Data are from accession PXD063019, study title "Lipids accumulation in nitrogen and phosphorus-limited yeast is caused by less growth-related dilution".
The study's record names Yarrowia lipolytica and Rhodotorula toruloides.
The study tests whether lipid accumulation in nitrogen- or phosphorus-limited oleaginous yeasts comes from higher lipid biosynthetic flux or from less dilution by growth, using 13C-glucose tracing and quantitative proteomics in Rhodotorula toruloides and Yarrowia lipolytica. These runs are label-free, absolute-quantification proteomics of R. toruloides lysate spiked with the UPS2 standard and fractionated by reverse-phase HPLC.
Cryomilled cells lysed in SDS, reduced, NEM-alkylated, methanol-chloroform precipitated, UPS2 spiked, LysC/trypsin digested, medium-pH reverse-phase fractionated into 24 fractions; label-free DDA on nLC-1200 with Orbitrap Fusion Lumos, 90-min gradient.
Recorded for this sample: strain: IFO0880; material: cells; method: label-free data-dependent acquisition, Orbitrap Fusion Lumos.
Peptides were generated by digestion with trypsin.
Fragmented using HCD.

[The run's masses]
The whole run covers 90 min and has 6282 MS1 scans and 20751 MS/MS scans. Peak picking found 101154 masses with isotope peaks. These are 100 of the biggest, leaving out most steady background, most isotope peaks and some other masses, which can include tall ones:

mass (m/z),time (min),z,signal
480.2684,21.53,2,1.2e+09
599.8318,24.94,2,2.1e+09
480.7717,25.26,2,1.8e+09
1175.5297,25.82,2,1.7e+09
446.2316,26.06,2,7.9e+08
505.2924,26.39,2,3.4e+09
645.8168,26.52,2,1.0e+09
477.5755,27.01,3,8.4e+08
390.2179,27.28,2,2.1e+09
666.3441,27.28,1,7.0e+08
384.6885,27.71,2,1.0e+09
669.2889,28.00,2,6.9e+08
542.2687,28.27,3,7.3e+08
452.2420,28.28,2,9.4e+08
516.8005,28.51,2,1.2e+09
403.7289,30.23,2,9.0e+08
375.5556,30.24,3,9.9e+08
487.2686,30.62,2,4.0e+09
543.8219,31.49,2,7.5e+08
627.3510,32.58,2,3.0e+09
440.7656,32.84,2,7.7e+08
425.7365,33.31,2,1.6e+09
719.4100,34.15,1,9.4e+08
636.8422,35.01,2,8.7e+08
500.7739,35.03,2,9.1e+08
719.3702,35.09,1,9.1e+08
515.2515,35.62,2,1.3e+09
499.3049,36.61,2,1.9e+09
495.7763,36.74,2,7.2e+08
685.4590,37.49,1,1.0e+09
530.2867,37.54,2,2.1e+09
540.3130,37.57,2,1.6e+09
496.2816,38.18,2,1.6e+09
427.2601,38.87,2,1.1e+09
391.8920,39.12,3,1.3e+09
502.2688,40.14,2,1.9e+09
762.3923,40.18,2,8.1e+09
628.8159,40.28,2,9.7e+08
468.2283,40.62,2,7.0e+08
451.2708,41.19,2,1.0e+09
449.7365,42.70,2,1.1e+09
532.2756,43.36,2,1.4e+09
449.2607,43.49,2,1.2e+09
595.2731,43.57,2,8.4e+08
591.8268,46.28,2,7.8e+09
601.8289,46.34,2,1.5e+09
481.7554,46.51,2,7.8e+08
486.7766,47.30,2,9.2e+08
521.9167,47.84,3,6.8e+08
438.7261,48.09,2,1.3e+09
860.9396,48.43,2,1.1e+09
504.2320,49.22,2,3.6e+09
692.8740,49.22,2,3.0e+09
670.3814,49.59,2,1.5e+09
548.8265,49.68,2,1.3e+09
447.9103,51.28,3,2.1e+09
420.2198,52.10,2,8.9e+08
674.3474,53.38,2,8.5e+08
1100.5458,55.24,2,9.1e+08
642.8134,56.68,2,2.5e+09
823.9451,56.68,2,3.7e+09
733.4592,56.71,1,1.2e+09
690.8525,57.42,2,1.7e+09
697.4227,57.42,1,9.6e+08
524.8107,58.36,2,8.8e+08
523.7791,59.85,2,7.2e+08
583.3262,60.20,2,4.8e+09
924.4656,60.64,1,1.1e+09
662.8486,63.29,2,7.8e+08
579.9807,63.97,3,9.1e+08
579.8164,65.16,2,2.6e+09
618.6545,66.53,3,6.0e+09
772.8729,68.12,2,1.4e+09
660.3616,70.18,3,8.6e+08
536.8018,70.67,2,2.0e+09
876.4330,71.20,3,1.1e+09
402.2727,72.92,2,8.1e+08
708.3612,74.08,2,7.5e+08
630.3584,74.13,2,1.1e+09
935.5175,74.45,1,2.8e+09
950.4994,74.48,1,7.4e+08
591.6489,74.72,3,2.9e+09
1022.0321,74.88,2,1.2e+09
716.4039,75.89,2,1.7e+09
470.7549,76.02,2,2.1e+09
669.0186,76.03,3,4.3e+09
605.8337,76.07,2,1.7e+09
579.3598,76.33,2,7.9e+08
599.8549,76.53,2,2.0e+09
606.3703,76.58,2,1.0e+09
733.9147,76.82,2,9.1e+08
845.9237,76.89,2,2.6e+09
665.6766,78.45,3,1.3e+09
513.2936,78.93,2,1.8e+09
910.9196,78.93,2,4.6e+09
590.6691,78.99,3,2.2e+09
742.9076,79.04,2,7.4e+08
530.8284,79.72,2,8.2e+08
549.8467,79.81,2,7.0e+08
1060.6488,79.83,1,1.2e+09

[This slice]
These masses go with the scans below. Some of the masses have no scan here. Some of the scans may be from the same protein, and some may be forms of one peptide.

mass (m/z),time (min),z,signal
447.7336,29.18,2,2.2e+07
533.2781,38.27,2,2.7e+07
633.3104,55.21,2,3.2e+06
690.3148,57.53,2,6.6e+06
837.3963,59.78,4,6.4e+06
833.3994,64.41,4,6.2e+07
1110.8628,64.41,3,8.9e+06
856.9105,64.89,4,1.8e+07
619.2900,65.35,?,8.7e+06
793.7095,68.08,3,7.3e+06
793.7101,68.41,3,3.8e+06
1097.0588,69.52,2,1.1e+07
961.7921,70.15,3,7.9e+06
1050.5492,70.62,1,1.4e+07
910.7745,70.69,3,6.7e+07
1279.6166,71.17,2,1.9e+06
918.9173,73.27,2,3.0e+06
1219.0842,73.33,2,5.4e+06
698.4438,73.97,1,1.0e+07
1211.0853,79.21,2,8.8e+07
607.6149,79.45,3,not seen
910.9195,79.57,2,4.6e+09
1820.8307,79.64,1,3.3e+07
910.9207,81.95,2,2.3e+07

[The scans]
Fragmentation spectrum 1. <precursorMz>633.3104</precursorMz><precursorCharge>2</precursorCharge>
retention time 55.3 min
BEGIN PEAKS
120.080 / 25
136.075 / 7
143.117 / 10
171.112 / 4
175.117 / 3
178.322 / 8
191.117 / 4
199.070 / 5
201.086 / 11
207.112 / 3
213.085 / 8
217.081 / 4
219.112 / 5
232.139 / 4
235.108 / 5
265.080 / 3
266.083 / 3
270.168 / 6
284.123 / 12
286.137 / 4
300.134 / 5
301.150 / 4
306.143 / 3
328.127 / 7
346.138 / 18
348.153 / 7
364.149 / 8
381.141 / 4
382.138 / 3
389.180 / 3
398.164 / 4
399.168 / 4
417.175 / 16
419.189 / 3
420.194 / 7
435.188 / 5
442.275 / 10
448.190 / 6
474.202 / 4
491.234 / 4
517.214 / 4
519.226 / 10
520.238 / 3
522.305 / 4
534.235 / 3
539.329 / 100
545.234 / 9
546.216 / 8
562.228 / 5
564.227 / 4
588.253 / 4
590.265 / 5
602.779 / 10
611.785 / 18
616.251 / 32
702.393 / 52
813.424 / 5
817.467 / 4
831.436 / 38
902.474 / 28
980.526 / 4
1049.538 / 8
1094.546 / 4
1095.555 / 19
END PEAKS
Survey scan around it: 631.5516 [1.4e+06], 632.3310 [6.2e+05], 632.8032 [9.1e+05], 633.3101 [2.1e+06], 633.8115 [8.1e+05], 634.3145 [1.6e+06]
Sequence: ESFAEYPPLGR (confidence 99%)
Protein: Elongation factor 1-alpha (AAT19DRAFT_12693, A0A2T0AH02)
Identified fragments:
y5: 539.33
y6: 702.39
y7: 831.44
y8: 902.47
immonium F: 120.08
b3-H2O: 346.14
b4-H2O: 417.18
internal-AE: 201.09
y4: 442.28
internal-LG-CO: 143.12
b3: 364.15
b5-H2O: 546.22
y9: 1049.54
immonium Y: 136.08
internal-FAE: 348.15
y5^2: 270.17
b4: 435.19
y7-H2O: 813.42
b2-H2O: 199.07
internal-SF: 235.11
internal-FA: 219.11
b5: 564.23
b2: 217.08
y5-NH3: 522.31
internal-FA-CO: 191.12
y2: 232.14
internal-LG: 171.11
y1: 175.12
internal-SF-CO: 207.11
internal-SFA: 306.14

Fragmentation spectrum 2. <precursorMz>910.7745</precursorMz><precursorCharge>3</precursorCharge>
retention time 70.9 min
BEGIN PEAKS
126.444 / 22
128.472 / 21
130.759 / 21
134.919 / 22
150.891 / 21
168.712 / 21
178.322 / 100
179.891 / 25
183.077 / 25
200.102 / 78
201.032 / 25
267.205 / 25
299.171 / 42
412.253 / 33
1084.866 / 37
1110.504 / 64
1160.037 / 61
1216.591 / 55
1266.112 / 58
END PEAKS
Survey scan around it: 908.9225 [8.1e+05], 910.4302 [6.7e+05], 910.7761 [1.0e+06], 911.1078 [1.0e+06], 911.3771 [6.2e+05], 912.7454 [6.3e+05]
Sequence: AQVIVMNHPGQIGNGYAPVLDC(nem)HTA (confidence 60%); alternatively other (confidence 40%)
Protein: Elongation factor 1-alpha (AAT19DRAFT_12693, A0A2T0AH02), if the peptide is right
Identified fragments:
b2: 200.10
y20^2: 1110.50
y21^2: 1160.04
y23^2: 1266.11
y22^2: 1216.59
b3: 299.17
b4: 412.25
b2-NH3: 183.08

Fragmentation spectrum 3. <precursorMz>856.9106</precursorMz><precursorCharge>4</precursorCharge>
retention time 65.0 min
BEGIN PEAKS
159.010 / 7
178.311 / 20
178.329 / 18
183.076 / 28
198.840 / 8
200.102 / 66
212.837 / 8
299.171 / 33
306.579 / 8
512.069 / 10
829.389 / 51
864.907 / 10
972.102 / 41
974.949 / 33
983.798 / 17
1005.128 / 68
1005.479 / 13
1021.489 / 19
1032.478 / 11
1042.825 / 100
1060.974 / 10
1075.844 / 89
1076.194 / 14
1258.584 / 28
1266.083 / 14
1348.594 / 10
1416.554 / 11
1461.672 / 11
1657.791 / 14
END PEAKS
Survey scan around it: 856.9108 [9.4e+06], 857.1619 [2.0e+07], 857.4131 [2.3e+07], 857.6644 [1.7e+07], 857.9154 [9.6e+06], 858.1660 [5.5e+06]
Sequence: AQVIVM(ox)NHPGQIGN(deam)GYAPVLDC(nem)HTAHIAC(nem)K (confidence 65%); alternatively AQVIVMNH(ox)PGQIGN(deam)GYAPVLDC(nem)HTAHIAC(nem)K (confidence 20%); alternatively other (confidence 15%)
The site of the modification is ambiguous.
Protein: Elongation factor 1-alpha (AAT19DRAFT_12693, A0A2T0AH02)
Identified fragments under the best match:
y27^3: 1042.83
y28^3: 1075.84
y26^3: 1005.13
b2: 200.10
y13^2: 829.39
y25^3: 972.10
b3: 299.17
y16^2: 974.95
y22^2: 1258.58
b2-NH3: 183.08
y13: 1657.79
y8: 1005.48
y11: 1461.67
y17^2: 1032.48
y18^2: 1060.97
y10: 1348.59
y14^2: 864.91

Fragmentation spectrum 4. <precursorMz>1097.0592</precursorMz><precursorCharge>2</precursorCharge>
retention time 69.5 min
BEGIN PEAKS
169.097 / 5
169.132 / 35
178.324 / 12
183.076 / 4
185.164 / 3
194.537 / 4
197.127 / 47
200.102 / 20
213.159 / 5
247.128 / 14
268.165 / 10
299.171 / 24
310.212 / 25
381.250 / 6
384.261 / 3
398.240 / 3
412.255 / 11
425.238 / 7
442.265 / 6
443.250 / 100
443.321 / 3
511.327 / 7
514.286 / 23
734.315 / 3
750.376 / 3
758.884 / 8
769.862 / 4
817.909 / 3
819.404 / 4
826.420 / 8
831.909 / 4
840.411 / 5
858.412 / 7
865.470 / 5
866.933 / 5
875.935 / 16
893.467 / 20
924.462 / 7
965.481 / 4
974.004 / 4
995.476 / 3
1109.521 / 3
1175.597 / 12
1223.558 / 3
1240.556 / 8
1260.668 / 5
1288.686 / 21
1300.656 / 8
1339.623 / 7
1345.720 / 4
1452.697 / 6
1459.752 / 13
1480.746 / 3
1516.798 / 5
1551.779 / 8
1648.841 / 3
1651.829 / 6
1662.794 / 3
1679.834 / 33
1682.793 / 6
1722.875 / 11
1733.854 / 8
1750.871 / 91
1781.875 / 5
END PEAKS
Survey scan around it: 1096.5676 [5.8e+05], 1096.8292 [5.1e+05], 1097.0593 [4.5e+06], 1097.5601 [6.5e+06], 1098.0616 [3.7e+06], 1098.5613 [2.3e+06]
Sequence: AQVIVMNHPGQIGNGYAPVLD (confidence 99%)
Protein: Elongation factor 1-alpha (AAT19DRAFT_12693, A0A2T0AH02)
Identified fragments:
y4: 443.25
b17: 1750.87
internal-PV: 197.13
internal-PV-CO: 169.13
b16: 1679.83
internal-PVL: 310.21
b3: 299.17
y5: 514.29
b12: 1288.69
b8: 893.47
b2: 200.10
b17^2: 875.94
y2: 247.13
b14: 1459.75
b11: 1175.60
a17: 1722.88
b4: 412.26
internal-APV: 268.17
y15: 1551.78
b17-NH3: 1733.85
y13: 1300.66
b15^2: 758.88
b5: 511.33
y4-H2O: 425.24
b18^2: 924.46
a16: 1651.83
y16: 1682.79
internal-APVL: 381.25
b16^2: 840.41
a8: 865.47
internal-AP: 169.10
b17-H2O^2: 866.93
y17: 1781.88
internal-VI: 213.16
b19^2: 974.00
b2-NH3: 183.08
b13: 1345.72
b19-NH3^2: 965.48
b16-NH3^2: 831.91
b16-NH3: 1662.79
internal-VI-CO: 185.16
b15-NH3^2: 750.38
a4: 384.26

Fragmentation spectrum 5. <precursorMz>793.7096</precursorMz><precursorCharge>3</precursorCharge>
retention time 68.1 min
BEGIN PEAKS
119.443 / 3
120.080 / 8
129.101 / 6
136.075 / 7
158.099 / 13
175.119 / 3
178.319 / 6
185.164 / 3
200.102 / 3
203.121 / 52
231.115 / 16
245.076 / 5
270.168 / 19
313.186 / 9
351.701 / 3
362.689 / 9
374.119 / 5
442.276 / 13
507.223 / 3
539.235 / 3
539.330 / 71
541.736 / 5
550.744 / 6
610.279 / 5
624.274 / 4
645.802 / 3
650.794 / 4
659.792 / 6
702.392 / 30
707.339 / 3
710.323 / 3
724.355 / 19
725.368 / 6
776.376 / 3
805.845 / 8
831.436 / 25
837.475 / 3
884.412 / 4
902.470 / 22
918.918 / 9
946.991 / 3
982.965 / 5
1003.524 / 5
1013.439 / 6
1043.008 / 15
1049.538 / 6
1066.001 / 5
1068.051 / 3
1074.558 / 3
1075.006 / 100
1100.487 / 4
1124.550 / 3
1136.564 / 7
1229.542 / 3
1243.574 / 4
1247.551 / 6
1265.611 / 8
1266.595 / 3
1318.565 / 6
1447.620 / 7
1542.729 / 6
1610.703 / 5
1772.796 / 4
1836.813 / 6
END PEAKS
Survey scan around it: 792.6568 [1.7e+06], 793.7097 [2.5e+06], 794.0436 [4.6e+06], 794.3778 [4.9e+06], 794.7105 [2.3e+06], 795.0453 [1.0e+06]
Relative to scan 1, this peptide measures about 1113.50 Da heavier. Recurring here: scan 1's y1, y4, y5, y5^2, y6, y7, y8 and y9.
Sequence: MVPSKPM(ox)C(nem)VESFAEYPPLGR (confidence 99%)
Protein: Elongation factor 1-alpha (AAT19DRAFT_12693, A0A2T0AH02)
Identified fragments:
y18^2: 1075.01
y5: 539.33
a2: 203.12
y6: 702.39
y7: 831.44
y8: 902.47
y5^2: 270.17
b2: 231.12
y18-CH4SO^2: 1043.01
y4: 442.28
y15^2: 918.92
internal-PSK: 313.19
y11: 1265.61
immonium F: 120.08
y10: 1136.56
immonium Y: 136.08
y9: 1049.54
y15: 1836.81
y16^2: 982.97
y19^2: 1124.55
y1: 175.12
y6^2: 351.70

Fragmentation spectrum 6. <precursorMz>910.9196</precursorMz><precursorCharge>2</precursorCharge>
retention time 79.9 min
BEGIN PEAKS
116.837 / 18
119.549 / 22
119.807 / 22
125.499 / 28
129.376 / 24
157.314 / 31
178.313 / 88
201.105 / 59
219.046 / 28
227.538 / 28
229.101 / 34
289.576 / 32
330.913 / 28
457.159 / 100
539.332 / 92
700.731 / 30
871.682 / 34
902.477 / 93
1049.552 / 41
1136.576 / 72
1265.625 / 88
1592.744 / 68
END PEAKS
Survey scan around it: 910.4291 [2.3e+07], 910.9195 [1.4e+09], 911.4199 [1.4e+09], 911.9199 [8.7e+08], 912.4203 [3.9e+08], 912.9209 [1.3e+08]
Compared with scan 1, the neutral mass is about 555.22 Da heavier. The peaks in common include scan 1's y5, y8 and y9.
Sequence: PMC(nem)VESFAEYPPLGR (confidence 99%)
Protein: Elongation factor 1-alpha (AAT19DRAFT_12693, A0A2T0AH02)
Identified fragments:
b3: 457.16
y8: 902.48
y5: 539.33
y11: 1265.63
y10: 1136.58
y13: 1592.74
a2: 201.11
y9: 1049.55
b2: 229.10

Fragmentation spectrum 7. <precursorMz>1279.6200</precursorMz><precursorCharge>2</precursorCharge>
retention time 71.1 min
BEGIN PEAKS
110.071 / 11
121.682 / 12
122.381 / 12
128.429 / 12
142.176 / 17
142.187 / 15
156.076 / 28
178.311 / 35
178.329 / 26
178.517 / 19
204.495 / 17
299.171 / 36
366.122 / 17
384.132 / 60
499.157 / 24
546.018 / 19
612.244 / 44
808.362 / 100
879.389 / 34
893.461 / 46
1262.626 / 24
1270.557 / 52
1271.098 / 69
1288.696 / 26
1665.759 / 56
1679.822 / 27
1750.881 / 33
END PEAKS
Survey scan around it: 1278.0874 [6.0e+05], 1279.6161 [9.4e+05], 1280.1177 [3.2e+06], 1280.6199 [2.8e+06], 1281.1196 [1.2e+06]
Compared with scan 4, the neutral mass is about 365.12 Da heavier. Shared peaks include that scan's b3, b8, b12, b16 and b17. Shifted by that mass: scan 4's y2 to 612.24 (y4 here), y4 to 808.36 (y6 here), y5 to 879.39 (y7 here), y13 to 1665.76 (y15 here).
Sequence: AQVIVMNHPGQIGNGYAPVLDC(nem)H (confidence 90%)
Protein: Elongation factor 1-alpha (AAT19DRAFT_12693, A0A2T0AH02)
Identified fragments:
y6: 808.36
parent-NH3^2: 1271.10
y2: 384.13
y15: 1665.76
y11: 1270.56
b8: 893.46
y4: 612.24
b3: 299.17
y7: 879.39
b17: 1750.88
y1: 156.08
b16: 1679.82
b12: 1288.70
y3: 499.16
y2-H2O: 366.12
immonium H: 110.07

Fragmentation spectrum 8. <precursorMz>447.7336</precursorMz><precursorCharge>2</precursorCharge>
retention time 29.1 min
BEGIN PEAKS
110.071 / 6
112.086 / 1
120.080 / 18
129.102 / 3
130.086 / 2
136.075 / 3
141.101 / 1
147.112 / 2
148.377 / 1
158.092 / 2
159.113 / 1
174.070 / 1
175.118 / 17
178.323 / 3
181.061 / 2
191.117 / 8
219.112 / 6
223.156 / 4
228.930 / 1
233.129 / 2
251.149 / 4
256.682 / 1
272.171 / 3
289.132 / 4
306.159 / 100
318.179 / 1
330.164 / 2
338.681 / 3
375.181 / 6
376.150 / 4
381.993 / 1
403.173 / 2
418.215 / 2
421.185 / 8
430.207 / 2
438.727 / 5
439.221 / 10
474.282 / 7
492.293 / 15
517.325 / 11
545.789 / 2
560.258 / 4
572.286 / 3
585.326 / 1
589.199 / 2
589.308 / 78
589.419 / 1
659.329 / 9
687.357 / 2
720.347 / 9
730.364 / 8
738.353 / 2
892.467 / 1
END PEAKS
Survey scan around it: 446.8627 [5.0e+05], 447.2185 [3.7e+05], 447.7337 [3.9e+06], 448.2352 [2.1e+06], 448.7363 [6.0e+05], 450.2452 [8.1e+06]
Sequence: FAVRDMR (confidence 98%)
Protein: Elongation factor 1-alpha (AAT19DRAFT_12693, A0A2T0AH02)
Identified fragments:
y2: 306.16
b5: 589.31
immonium F: 120.08
y1: 175.12
parent-NH3^2: 439.22
b6: 720.35
y5-NH3: 659.33
a2: 191.12
y3: 421.19
y6-NH3: 730.36
b4: 474.28
b2: 219.11
parent-H2O^2: 438.73
y4-NH3: 560.26
y2-NH3: 289.13
y5^2: 338.68
b5-NH3: 572.29
y1-NH3: 158.09
y3-H2O: 403.17
y5-NH3^2: 330.16
b3: 318.18
immonium R-NH3: 112.09

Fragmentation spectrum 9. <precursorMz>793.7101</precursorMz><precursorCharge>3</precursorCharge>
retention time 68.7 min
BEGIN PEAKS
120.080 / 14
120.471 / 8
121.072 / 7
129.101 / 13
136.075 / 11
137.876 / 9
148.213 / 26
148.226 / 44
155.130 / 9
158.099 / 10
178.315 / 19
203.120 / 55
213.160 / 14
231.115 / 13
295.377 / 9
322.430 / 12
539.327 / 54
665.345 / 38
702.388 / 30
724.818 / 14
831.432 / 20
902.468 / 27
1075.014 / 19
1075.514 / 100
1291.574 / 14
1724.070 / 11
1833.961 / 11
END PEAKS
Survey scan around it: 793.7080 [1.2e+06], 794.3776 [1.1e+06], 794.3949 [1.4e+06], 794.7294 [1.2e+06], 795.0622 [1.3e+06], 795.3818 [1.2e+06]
The same precursor as scan 5. Shared peaks include scan 5's b2, y5, y6, y7 and y8.
Sequence: MVPSKPM(ox)C(nem)VESFAEYPPLGR (confidence 90%)
Protein: Elongation factor 1-alpha (AAT19DRAFT_12693, A0A2T0AH02)
Identified fragments:
a2: 203.12
y5: 539.33
y6: 702.39
y8: 902.47
y7: 831.43
immonium F: 120.08
b2: 231.12
immonium Y: 136.08

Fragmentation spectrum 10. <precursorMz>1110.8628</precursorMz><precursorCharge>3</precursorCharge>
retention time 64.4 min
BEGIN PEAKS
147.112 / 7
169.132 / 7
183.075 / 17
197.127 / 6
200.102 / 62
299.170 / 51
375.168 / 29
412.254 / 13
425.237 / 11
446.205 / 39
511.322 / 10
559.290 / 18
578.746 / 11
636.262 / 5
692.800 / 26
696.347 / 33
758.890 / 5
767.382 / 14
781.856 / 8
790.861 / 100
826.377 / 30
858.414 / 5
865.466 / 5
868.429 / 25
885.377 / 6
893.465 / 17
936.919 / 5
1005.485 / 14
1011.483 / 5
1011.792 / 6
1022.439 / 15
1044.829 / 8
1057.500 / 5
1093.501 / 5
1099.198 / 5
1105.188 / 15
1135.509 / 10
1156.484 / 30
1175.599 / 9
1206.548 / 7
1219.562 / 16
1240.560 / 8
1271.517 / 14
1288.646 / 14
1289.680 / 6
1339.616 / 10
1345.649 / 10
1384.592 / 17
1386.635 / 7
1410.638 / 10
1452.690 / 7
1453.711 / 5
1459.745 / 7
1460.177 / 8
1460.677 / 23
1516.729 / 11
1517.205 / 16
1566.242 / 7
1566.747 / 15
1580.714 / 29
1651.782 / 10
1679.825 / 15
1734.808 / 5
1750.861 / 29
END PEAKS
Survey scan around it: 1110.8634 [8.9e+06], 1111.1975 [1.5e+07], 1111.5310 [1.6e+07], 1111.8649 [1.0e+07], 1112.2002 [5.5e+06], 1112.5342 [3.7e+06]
Compared with scan 7, this peptide measures about 772.34 Da heavier. Shared peaks include scan 7's b3, b8, b16 and b17. Shifted by that mass: that scan's y2 to 1156.48 (y9 here), y3 to 1271.52 (y10 here), y4 to 1384.59 (y11 here), y6 to 1580.71 (y13 here).
Sequence: AQVIVMNHPGQIGNGYAPVLDC(triox)HTAHIAC(nem)K (confidence 90%)
Protein: Elongation factor 1-alpha (AAT19DRAFT_12693, A0A2T0AH02)
Identified fragments:
y13^2: 790.86
b2: 200.10
b3: 299.17
y3: 446.21
y5: 696.35
y14^2: 826.38
y9: 1156.48
y2: 375.17
b17: 1750.86
y13: 1580.71
y11^2: 692.80
y7: 868.43
y26^2 iso1: 1460.68
y4: 559.29
b8: 893.47
b2-NH3: 183.08
y11: 1384.59
y22^2: 1219.56
y28^2 iso1: 1566.75
parent-NH3^3: 1105.19
b16: 1679.83
y10: 1271.52
y8: 1005.49
y6: 767.38
b4: 412.25
internal-PVLD: 425.24
y9^2: 578.75
b5: 511.32
y25^2: 1410.64
b11: 1175.60
y26^2: 1460.18
y13-H2O^2: 781.86
b14: 1459.75
y28^2: 1566.24
y1: 147.11
b26^2: 1386.64
internal-PV-CO: 169.13
internal-PV: 197.13
y10^2: 636.26
b15^2: 758.89
a8: 865.47

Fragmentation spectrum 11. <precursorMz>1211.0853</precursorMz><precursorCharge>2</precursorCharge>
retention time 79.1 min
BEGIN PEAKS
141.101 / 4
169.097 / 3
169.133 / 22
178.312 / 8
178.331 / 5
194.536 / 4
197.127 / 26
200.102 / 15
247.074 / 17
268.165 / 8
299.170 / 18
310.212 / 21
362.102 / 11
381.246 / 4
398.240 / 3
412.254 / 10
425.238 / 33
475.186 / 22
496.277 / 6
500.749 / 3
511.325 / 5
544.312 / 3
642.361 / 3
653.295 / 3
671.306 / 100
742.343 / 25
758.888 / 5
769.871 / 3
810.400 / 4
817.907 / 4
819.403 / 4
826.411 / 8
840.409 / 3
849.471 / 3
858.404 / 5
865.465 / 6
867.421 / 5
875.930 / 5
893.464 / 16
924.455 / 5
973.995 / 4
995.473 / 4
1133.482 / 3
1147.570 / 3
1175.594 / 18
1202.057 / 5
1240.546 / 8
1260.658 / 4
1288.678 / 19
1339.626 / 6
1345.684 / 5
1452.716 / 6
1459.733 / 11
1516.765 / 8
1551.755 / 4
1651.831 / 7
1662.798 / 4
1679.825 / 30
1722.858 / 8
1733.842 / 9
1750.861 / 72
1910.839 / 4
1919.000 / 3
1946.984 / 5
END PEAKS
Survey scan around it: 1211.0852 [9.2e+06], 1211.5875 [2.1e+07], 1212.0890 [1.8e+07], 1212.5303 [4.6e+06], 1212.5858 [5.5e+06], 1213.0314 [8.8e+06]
Compared with scan 7, this peptide measures about 137.07 Da lighter. Shared peaks include scan 7's b3, b8, b12, b16 and b17. Moved by the same mass: scan 7's y4 to 475.19 (y3 here), y6 to 671.31 (y5 here), y11 to 1133.48 (y10 here).
Sequence: AQVIVMNHPGQIGNGYAPVLDC(nem) (confidence 99%)
Protein: Elongation factor 1-alpha (AAT19DRAFT_12693, A0A2T0AH02)
Identified fragments:
y5: 671.31
b17: 1750.86
internal-PVLD: 425.24
b16: 1679.83
internal-PV: 197.13
y6: 742.34
y3: 475.19
internal-PV-CO: 169.13
internal-PVL: 310.21
b12: 1288.68
b11: 1175.59
b3: 299.17
y1: 247.07
b8: 893.46
b2: 200.10
y2: 362.10
b14: 1459.73
b4: 412.25
b17-NH3: 1733.84
a17: 1722.86
b15: 1516.77
internal-APV: 268.17
a16: 1651.83
a8: 865.47
b13: 1345.68
b18^2: 924.46
b19: 1946.98
b17^2: 875.93
b5: 511.33
b15^2: 758.89
b17-NH3^2: 867.42
b19^2: 974.00
internal-AP-CO: 141.10
internal-APVL: 381.25
y17: 1910.84
b16-NH3: 1662.80
b6: 642.36
y10: 1133.48
internal-AP: 169.10
y5-H2O: 653.30
b16^2: 840.41
a19: 1919.00

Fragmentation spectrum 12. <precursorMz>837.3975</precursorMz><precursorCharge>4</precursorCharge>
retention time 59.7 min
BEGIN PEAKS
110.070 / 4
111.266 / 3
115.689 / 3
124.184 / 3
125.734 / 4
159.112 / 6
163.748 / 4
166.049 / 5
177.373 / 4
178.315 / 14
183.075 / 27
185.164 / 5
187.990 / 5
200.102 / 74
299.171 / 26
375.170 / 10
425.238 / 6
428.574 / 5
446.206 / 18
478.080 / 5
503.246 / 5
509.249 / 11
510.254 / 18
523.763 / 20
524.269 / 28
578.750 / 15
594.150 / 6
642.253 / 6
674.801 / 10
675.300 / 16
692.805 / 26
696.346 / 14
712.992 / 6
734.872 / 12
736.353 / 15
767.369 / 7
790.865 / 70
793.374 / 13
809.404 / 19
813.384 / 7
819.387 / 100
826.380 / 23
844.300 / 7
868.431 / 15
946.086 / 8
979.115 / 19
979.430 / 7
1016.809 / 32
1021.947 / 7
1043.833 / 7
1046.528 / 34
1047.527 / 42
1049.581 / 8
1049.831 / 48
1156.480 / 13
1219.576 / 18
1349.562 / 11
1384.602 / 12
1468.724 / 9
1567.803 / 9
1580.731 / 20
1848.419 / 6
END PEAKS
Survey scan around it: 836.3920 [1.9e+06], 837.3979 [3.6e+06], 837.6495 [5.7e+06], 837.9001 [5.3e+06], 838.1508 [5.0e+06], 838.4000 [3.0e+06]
Compared with scan 10, this peptide measures about 15.99 Da heavier. Shared peaks include scan 10's y9, y9^2, y11, y11^2, y13, y13^2, y14^2 and y22^2.
Sequence: AQVIVM(ox)NHPGQIGNGYAPVLDC(triox)HTAHIAC(nem)K (confidence 65%); alternatively AQVIVMNH(ox)PGQIGNGYAPVLDC(triox)HTAHIAC(nem)K (confidence 15%); alternatively AQVIVMNHP(ox)GQIGNGYAPVLDC(triox)HTAHIAC(nem)K (confidence 5%)
The site of the modification is ambiguous.
Protein: Elongation factor 1-alpha (AAT19DRAFT_12693, A0A2T0AH02)
Identified fragments under the best match:
b2: 200.10
y13^2: 790.87
y28^3: 1049.83
b10-NH3 iso1: 1047.53
b10-NH3: 1046.53
y27^3: 1016.81
b2-NH3: 183.08
b3: 299.17
y11^2: 692.81
y14^2: 826.38
y13: 1580.73
b10-NH3^2: 523.76
y26^3: 979.12
y22^2: 1219.58
y3: 446.21
y9^2: 578.75
y7: 868.43
y5: 696.35
y9: 1156.48
y11: 1384.60
y2: 375.17
y25^3: 946.09
y22^3: 813.38
y18^2: 1021.95
internal-PVLD: 425.24
y8^2: 503.25
immonium H: 110.07

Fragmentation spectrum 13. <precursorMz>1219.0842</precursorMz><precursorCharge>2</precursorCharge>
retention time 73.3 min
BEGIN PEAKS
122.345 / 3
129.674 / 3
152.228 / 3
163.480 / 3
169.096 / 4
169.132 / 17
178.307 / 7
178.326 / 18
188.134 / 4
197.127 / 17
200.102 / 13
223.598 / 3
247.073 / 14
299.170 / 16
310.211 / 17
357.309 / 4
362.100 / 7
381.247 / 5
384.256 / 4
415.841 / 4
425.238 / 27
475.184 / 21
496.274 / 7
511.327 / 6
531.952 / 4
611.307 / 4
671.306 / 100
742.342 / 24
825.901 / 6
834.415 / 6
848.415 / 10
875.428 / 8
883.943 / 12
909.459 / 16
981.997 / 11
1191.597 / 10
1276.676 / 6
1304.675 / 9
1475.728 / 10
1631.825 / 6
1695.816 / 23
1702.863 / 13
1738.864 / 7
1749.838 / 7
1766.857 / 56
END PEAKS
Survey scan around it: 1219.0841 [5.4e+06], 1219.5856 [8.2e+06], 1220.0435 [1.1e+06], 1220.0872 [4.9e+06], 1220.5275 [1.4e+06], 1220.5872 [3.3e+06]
Compared with scan 11, this peptide measures about 16.00 Da heavier. Shared peaks include scan 11's b2, b3, b5, y1, y2, y3, y5 and y6. Shifted by that mass: that scan's b8 to 909.46, b11 to 1191.60, b12 to 1304.68, b14 to 1475.73, b16 to 1695.82.
Sequence: AQVIVM(ox)NHPGQIGNGYAPVLDC(nem) (confidence 85%); alternatively AQVIVMNH(ox)PGQIGNGYAPVLDC(nem) (confidence 15%)
The site of the modification is ambiguous.
Protein: Elongation factor 1-alpha (AAT19DRAFT_12693, A0A2T0AH02)
Identified fragments under the best match:
y5: 671.31
b17: 1766.86
internal-PVLD: 425.24
y6: 742.34
b16: 1695.82
y3: 475.18
internal-PV: 197.13
internal-PV-CO: 169.13
internal-PVL: 310.21
b8: 909.46
b3: 299.17
y1: 247.07
b2: 200.10
b17-CH4SO: 1702.86
b19^2: 982.00
b11: 1191.60
b14: 1475.73
b16^2: 848.42
b12: 1304.68
b17-NH3^2: 875.43
b17-NH3: 1749.84
y2: 362.10
a17: 1738.86
b5: 511.33
a12: 1276.68
b16-CH4SO: 1631.83
internal-APVL: 381.25
internal-AP: 169.10

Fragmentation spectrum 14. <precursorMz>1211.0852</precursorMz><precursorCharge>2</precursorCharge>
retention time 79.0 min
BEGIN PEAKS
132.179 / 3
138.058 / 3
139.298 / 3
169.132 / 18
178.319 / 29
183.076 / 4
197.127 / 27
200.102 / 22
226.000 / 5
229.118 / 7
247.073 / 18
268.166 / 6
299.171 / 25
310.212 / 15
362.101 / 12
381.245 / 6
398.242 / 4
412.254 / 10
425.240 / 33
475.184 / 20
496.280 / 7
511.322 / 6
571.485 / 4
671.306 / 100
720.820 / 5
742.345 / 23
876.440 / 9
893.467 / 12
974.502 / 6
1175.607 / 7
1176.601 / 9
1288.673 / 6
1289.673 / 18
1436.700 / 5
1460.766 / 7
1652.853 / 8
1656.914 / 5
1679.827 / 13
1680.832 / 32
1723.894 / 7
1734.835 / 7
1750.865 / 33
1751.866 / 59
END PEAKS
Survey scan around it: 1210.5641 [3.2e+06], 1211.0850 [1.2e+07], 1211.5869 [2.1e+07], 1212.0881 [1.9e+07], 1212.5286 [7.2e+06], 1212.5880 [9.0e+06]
Same precursor as scan 11 and at about the same time. Recurring here: that scan's b12, b16, b17, y1, y2, y3, y5 and y6.
Sequence: AQVIVMNHPGQIGNGYAPVLDC(nem) (confidence 99%)
Protein: Elongation factor 1-alpha (AAT19DRAFT_12693, A0A2T0AH02)
Identified fragments:
y5: 671.31
b17 iso1: 1751.87
internal-PVLD: 425.24
b17: 1750.87
internal-PV: 197.13
b3: 299.17
y6: 742.35
b2: 200.10
y3: 475.18
internal-PV-CO: 169.13
y1: 247.07
internal-PVL: 310.21
b16: 1679.83
b8: 893.47
y2: 362.10
b4: 412.25
b11 iso1: 1176.60
b8-NH3: 876.44
b11: 1175.61
internal-LD: 229.12
internal-APVL: 381.25
b5: 511.32
internal-APV: 268.17
b12: 1288.67
b2-NH3: 183.08

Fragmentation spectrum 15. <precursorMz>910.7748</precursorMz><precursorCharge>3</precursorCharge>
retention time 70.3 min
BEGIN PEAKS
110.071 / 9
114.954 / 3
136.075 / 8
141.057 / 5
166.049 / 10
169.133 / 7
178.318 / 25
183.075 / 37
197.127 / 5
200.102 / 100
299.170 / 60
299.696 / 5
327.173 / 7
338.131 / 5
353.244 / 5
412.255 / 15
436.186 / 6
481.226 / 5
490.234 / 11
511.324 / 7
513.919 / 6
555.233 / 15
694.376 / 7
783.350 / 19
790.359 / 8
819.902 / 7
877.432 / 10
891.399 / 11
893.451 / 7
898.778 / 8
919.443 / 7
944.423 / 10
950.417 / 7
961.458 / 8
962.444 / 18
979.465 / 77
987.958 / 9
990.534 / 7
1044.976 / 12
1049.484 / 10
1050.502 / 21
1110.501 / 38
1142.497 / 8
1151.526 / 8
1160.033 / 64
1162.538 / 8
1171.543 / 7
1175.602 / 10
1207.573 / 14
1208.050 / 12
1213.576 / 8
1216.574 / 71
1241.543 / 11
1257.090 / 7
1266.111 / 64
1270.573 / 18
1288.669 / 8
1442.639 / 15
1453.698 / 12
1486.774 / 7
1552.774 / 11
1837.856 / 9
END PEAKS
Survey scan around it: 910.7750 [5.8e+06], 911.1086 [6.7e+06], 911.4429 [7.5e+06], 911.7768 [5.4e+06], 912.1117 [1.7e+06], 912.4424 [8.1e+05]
Compared with scan 7, the neutral mass is about 172.08 Da heavier. The peaks in common include that scan's b3, b8 and b12. Shifted by that mass: scan 7's y11 to 1442.64 (y13 here), y15 to 1837.86 (y17 here).
Sequence: AQVIVMNHPGQIGNGYAPVLDC(nem)HTA (confidence 90%)
Protein: Elongation factor 1-alpha (AAT19DRAFT_12693, A0A2T0AH02)
Identified fragments:
b2: 200.10
y22^2: 1216.57
y21^2: 1160.03
y23^2: 1266.11
b3: 299.17
y20^2: 1110.50
b2-NH3: 183.08
y8-H2O: 962.44
b4: 412.26
y13: 1442.64
y22-H2O^2: 1207.57
y19^2: 1044.98
y22-NH3^2: 1208.05
b11: 1175.60
y17: 1837.86
immonium H: 110.07
y18^2: 987.96
internal-PVLDC(nem)H: 790.36
y21-NH3^2: 1151.53
b12: 1288.67
immonium Y: 136.08
b9: 990.53
y23-H2O^2: 1257.09
y17^2: 919.44
b8: 893.45
internal-PV-CO: 169.13
b5: 511.32
internal-PV: 197.13

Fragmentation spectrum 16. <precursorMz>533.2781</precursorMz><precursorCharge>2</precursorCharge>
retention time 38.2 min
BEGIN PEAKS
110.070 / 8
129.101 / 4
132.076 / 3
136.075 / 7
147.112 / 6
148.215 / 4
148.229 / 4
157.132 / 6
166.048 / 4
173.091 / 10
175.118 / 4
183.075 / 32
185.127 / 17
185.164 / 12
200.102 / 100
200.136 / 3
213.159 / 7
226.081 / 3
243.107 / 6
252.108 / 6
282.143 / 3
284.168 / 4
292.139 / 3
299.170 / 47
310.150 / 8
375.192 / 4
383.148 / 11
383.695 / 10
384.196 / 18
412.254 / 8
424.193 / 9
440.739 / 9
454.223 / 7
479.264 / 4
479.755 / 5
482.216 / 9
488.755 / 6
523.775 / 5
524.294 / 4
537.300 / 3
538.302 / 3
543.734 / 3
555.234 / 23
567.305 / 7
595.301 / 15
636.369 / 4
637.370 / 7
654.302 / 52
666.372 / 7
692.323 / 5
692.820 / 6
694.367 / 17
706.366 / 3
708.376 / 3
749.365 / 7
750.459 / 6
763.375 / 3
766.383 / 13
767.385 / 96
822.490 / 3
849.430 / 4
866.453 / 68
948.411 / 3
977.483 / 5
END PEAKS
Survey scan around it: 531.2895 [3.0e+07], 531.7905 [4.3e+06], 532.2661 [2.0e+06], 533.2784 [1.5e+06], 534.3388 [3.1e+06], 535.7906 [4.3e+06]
Against scan 4, the neutral mass is about 1127.56 Da lighter. Recurring here: that scan's b2, b3 and b4. Moved by the same mass: that scan's y13 to 173.09 (y2 here), y16 to 555.23 (y5 here), y17 to 654.30 (y6 here).
Sequence: AQVIVMNHPG (confidence 99%)
Protein: Elongation factor 1-alpha (AAT19DRAFT_12693, A0A2T0AH02)
Identified fragments:
b2: 200.10
y7: 767.39
y8: 866.45
y6: 654.30
b3: 299.17
b2-NH3: 183.08
y5: 555.23
y7^2: 384.20
internal-VI-CO: 185.16
internal-MNH: 383.15
y2: 173.09
y4: 424.19
internal-VMNH: 482.22
immonium H: 110.07
y3: 310.15
b4: 412.25
internal-VI: 213.16
internal-NH: 252.11
y9-NH3: 977.48
y8-NH3: 849.43
y3-H2O: 292.14
b3-NH3: 282.14

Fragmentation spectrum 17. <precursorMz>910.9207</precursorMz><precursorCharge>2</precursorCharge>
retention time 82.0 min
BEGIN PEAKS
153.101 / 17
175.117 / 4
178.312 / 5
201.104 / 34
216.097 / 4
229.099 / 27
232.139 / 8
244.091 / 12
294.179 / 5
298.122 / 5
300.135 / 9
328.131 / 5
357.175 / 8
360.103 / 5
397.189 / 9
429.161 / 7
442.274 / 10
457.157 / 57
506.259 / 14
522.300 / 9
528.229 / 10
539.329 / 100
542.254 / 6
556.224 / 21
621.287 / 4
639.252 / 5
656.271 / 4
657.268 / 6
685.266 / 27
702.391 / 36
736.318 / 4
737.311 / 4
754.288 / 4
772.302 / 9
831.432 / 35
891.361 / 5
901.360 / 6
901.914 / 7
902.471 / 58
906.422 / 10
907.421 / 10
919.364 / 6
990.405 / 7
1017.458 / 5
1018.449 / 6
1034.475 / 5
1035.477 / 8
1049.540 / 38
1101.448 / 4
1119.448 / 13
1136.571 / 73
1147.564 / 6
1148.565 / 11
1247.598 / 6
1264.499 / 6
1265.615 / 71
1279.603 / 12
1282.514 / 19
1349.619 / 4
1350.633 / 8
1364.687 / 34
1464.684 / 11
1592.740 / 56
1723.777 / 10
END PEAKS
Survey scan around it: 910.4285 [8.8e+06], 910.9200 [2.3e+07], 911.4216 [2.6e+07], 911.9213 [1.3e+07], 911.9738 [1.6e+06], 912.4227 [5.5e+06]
Same precursor as scan 6, but 2 min later. The peaks in common include scan 6's b2, b3, y5, y8, y9, y10, y11 and y13.
Sequence: PMC(nem)VESFAEYPPLGR (confidence 99%)
Protein: Elongation factor 1-alpha (AAT19DRAFT_12693, A0A2T0AH02)
Identified fragments:
y5: 539.33
y10: 1136.57
y11: 1265.62
y8: 902.47
b3: 457.16
y13: 1592.74
y9: 1049.54
y6: 702.39
y7: 831.43
y12: 1364.69
a2: 201.10
b2: 229.10
b5: 685.27
b4: 556.22
b10: 1282.51
b9: 1119.45
y14: 1723.78
y4: 442.27
a4: 528.23
b6: 772.30
y5-NH3: 522.30
internal-C(nem)V-CO: 300.14
y2: 232.14
a3: 429.16
parent-H2O^2: 901.91
b8: 990.41
b7-H2O: 901.36
a5: 657.27
y11-H2O: 1247.60
b10-H2O: 1264.50
b7: 919.36
internal-C(nem)V: 328.13
internal-MC(nem): 360.10
b6-H2O: 754.29
y1: 175.12

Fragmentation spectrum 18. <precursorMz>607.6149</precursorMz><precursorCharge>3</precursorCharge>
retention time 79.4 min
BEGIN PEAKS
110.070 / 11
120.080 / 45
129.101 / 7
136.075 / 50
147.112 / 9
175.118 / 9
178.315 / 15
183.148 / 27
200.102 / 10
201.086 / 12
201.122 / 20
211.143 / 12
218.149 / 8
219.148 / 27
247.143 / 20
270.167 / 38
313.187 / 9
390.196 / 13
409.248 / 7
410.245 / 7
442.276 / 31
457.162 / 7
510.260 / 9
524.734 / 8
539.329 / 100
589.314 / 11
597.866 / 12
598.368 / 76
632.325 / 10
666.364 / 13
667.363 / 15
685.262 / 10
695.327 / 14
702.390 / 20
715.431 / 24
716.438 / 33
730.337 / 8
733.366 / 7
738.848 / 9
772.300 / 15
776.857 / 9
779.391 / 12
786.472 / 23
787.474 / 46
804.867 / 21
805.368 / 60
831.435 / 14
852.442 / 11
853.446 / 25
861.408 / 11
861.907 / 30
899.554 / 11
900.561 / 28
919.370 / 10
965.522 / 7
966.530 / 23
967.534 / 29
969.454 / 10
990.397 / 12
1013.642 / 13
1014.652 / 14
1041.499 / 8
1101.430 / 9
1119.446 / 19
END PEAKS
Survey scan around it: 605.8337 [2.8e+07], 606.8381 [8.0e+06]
Same neutral mass as scan 17, in a different charge state, but 3 min earlier. Recurring here: scan 17's b7, b8, b9, y1, y4, y5, y6 and y7.
Sequence: PMC(nem)VESFAEYPPLGR (confidence 99%)
Protein: Elongation factor 1-alpha (AAT19DRAFT_12693, A0A2T0AH02)
Identified fragments:
y5: 539.33
immonium Y: 136.08
immonium F: 120.08
y5^2: 270.17
y4: 442.28
y6: 702.39
b9: 1119.45
b6: 772.30
y7: 831.44
b8: 990.40
b7: 919.37
b5: 685.26
b9-H2O: 1101.43
y1: 175.12
b3: 457.16

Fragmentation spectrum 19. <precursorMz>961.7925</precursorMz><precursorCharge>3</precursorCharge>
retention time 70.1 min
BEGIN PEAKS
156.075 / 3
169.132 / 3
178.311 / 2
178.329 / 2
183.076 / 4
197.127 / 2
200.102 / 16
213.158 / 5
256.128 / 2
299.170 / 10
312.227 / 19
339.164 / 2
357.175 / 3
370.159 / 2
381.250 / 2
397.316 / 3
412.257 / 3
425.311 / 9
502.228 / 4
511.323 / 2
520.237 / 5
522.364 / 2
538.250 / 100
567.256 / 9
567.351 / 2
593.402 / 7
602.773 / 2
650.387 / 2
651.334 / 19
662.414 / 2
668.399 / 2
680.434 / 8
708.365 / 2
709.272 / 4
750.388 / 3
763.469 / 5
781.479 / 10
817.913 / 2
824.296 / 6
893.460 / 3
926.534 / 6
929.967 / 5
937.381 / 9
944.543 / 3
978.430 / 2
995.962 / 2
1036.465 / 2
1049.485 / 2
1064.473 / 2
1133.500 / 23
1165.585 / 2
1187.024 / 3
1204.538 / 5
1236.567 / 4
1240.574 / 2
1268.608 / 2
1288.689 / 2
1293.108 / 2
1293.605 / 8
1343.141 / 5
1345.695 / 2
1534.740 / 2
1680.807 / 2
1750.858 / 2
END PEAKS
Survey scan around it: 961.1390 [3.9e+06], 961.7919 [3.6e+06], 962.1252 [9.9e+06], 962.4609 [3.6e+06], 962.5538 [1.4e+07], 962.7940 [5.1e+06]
Compared with scan 13, the neutral mass is about 446.20 Da heavier. Shared peaks include that scan's b2, b3 and b5. Shifted by that mass: that scan's b12 to 1750.86 (b17 here).
Sequence: AQVIVMNHPGQIGNGYAPVLDC(nem)H(ox)TAH (confidence 70%); alternatively AQVIVMNHPGQIGNGYAPVLDC(nem)HTAH(ox) (confidence 10%); alternatively other (confidence 20%)
The site of the modification is ambiguous.
Protein: Elongation factor 1-alpha (AAT19DRAFT_12693, A0A2T0AH02)
Identified fragments under the best match:
y9: 1133.50
internal-VIV: 312.23
b2: 200.10
b3: 299.17
y9^2: 567.26
y7: 937.38
y6: 824.30
y10: 1204.54
b2-NH3: 183.08
y5: 709.27
y22^2: 1236.57
b4: 412.26
b15-NH3^2: 750.39
y21^2: 1187.02
b8: 893.46
y1: 156.08
y10^2: 602.77
y23^2: 1293.11
y8: 1036.47
y18^2: 995.96
b17: 1750.86
b12: 1288.69
b13: 1345.70
internal-APVL: 381.25
b5: 511.32
y19^2: 1064.47

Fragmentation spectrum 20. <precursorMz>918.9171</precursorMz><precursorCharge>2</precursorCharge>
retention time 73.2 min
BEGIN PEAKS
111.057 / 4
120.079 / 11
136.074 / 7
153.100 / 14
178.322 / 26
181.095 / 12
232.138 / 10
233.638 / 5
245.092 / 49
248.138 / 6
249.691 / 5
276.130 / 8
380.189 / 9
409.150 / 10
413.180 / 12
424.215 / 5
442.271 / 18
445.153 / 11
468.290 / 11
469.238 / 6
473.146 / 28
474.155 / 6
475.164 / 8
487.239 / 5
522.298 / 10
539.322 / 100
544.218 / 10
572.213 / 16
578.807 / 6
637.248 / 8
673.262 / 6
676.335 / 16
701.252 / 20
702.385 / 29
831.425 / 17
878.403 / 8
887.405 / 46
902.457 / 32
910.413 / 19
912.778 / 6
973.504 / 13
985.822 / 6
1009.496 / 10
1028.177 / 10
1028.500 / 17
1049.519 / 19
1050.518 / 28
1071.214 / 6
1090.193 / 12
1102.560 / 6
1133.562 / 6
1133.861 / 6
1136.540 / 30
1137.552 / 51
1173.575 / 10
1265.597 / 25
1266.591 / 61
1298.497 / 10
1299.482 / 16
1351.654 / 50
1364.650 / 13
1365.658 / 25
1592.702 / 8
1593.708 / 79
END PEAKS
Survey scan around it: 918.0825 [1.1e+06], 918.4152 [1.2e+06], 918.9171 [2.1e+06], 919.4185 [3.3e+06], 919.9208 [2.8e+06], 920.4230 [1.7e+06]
Relative to scan 17, the neutral mass is about 15.99 Da heavier. Shared peaks include that scan's y2, y4, y5, y6, y7, y8, y9 and y11. Moved by the same mass: scan 17's b2 to 245.09, b3 to 473.15, b4 to 572.21, b5 to 701.25, b10 to 1298.50.
Sequence: PM(ox)C(nem)VESFAEYPPLGR (confidence 95%)
Protein: Elongation factor 1-alpha (AAT19DRAFT_12693, A0A2T0AH02)
Identified fragments:
y5: 539.32
b2: 245.09
y8: 902.46
y6: 702.39
b3: 473.15
y11: 1265.60
b5: 701.25
y9: 1049.52
y4: 442.27
y7: 831.43
b4: 572.21
b2-CH4SO: 181.10
immonium F: 120.08
a3: 445.15
b10: 1298.50
y2: 232.14
b3-CH4SO: 409.15
a4: 544.22
y5-NH3: 522.30
internal-M(ox)C(nem)V: 475.16
immonium Y: 136.07
a5: 673.26

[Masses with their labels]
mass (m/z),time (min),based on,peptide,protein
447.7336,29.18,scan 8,FAVRDMR,Elongation factor 1-alpha (A0A2T0AH02)
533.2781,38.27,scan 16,AQVIVMNHPG,Elongation factor 1-alpha (A0A2T0AH02)
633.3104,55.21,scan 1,ESFAEYPPLGR,Elongation factor 1-alpha (A0A2T0AH02)
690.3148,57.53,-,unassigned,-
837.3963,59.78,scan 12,AQVIVM(ox)NHPGQIGNGYAPVLDC(triox)HTAHIAC(nem)K (site uncertain),Elongation factor 1-alpha (A0A2T0AH02)
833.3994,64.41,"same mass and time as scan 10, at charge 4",AQVIVMNHPGQIGNGYAPVLDC(triox)HTAHIAC(nem)K,Elongation factor 1-alpha (A0A2T0AH02)
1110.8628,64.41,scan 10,AQVIVMNHPGQIGNGYAPVLDC(triox)HTAHIAC(nem)K,Elongation factor 1-alpha (A0A2T0AH02)
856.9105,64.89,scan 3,AQVIVM(ox)NHPGQIGN(deam)GYAPVLDC(nem)HTAHIAC(nem)K (site uncertain),Elongation factor 1-alpha (A0A2T0AH02)
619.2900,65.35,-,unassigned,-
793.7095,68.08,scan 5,MVPSKPM(ox)C(nem)VESFAEYPPLGR,Elongation factor 1-alpha (A0A2T0AH02)
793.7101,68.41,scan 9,MVPSKPM(ox)C(nem)VESFAEYPPLGR,Elongation factor 1-alpha (A0A2T0AH02)
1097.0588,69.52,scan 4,AQVIVMNHPGQIGNGYAPVLD,Elongation factor 1-alpha (A0A2T0AH02)
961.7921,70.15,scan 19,AQVIVMNHPGQIGNGYAPVLDC(nem)H(ox)TAH (site uncertain),Elongation factor 1-alpha (A0A2T0AH02)
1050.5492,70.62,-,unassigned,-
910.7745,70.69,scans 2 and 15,AQVIVMNHPGQIGNGYAPVLDC(nem)HTA,Elongation factor 1-alpha (A0A2T0AH02)
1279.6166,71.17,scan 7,AQVIVMNHPGQIGNGYAPVLDC(nem)H,Elongation factor 1-alpha (A0A2T0AH02)
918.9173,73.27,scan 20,PM(ox)C(nem)VESFAEYPPLGR,Elongation factor 1-alpha (A0A2T0AH02)
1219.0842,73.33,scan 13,AQVIVM(ox)NHPGQIGNGYAPVLDC(nem) (site uncertain),Elongation factor 1-alpha (A0A2T0AH02)
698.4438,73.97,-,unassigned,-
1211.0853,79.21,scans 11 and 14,AQVIVMNHPGQIGNGYAPVLDC(nem),Elongation factor 1-alpha (A0A2T0AH02)
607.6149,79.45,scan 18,PMC(nem)VESFAEYPPLGR,Elongation factor 1-alpha (A0A2T0AH02)
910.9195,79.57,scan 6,PMC(nem)VESFAEYPPLGR,Elongation factor 1-alpha (A0A2T0AH02)
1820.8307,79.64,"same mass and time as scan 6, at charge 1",PMC(nem)VESFAEYPPLGR,Elongation factor 1-alpha (A0A2T0AH02)
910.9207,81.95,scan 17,PMC(nem)VESFAEYPPLGR,Elongation factor 1-alpha (A0A2T0AH02)

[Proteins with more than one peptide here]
- Scans 1, 3, 4, 5, 6, 7, 8, 9, 10, 11, 12, 13, 14, 15, 16, 17, 18, 19 and 20: 11 peptides of Elongation factor 1-alpha (AAT19DRAFT_12693, A0A2T0AH02). These scans cover residues 340-369 and 402-428 of its 461 residues. Scan 2 may belong here too.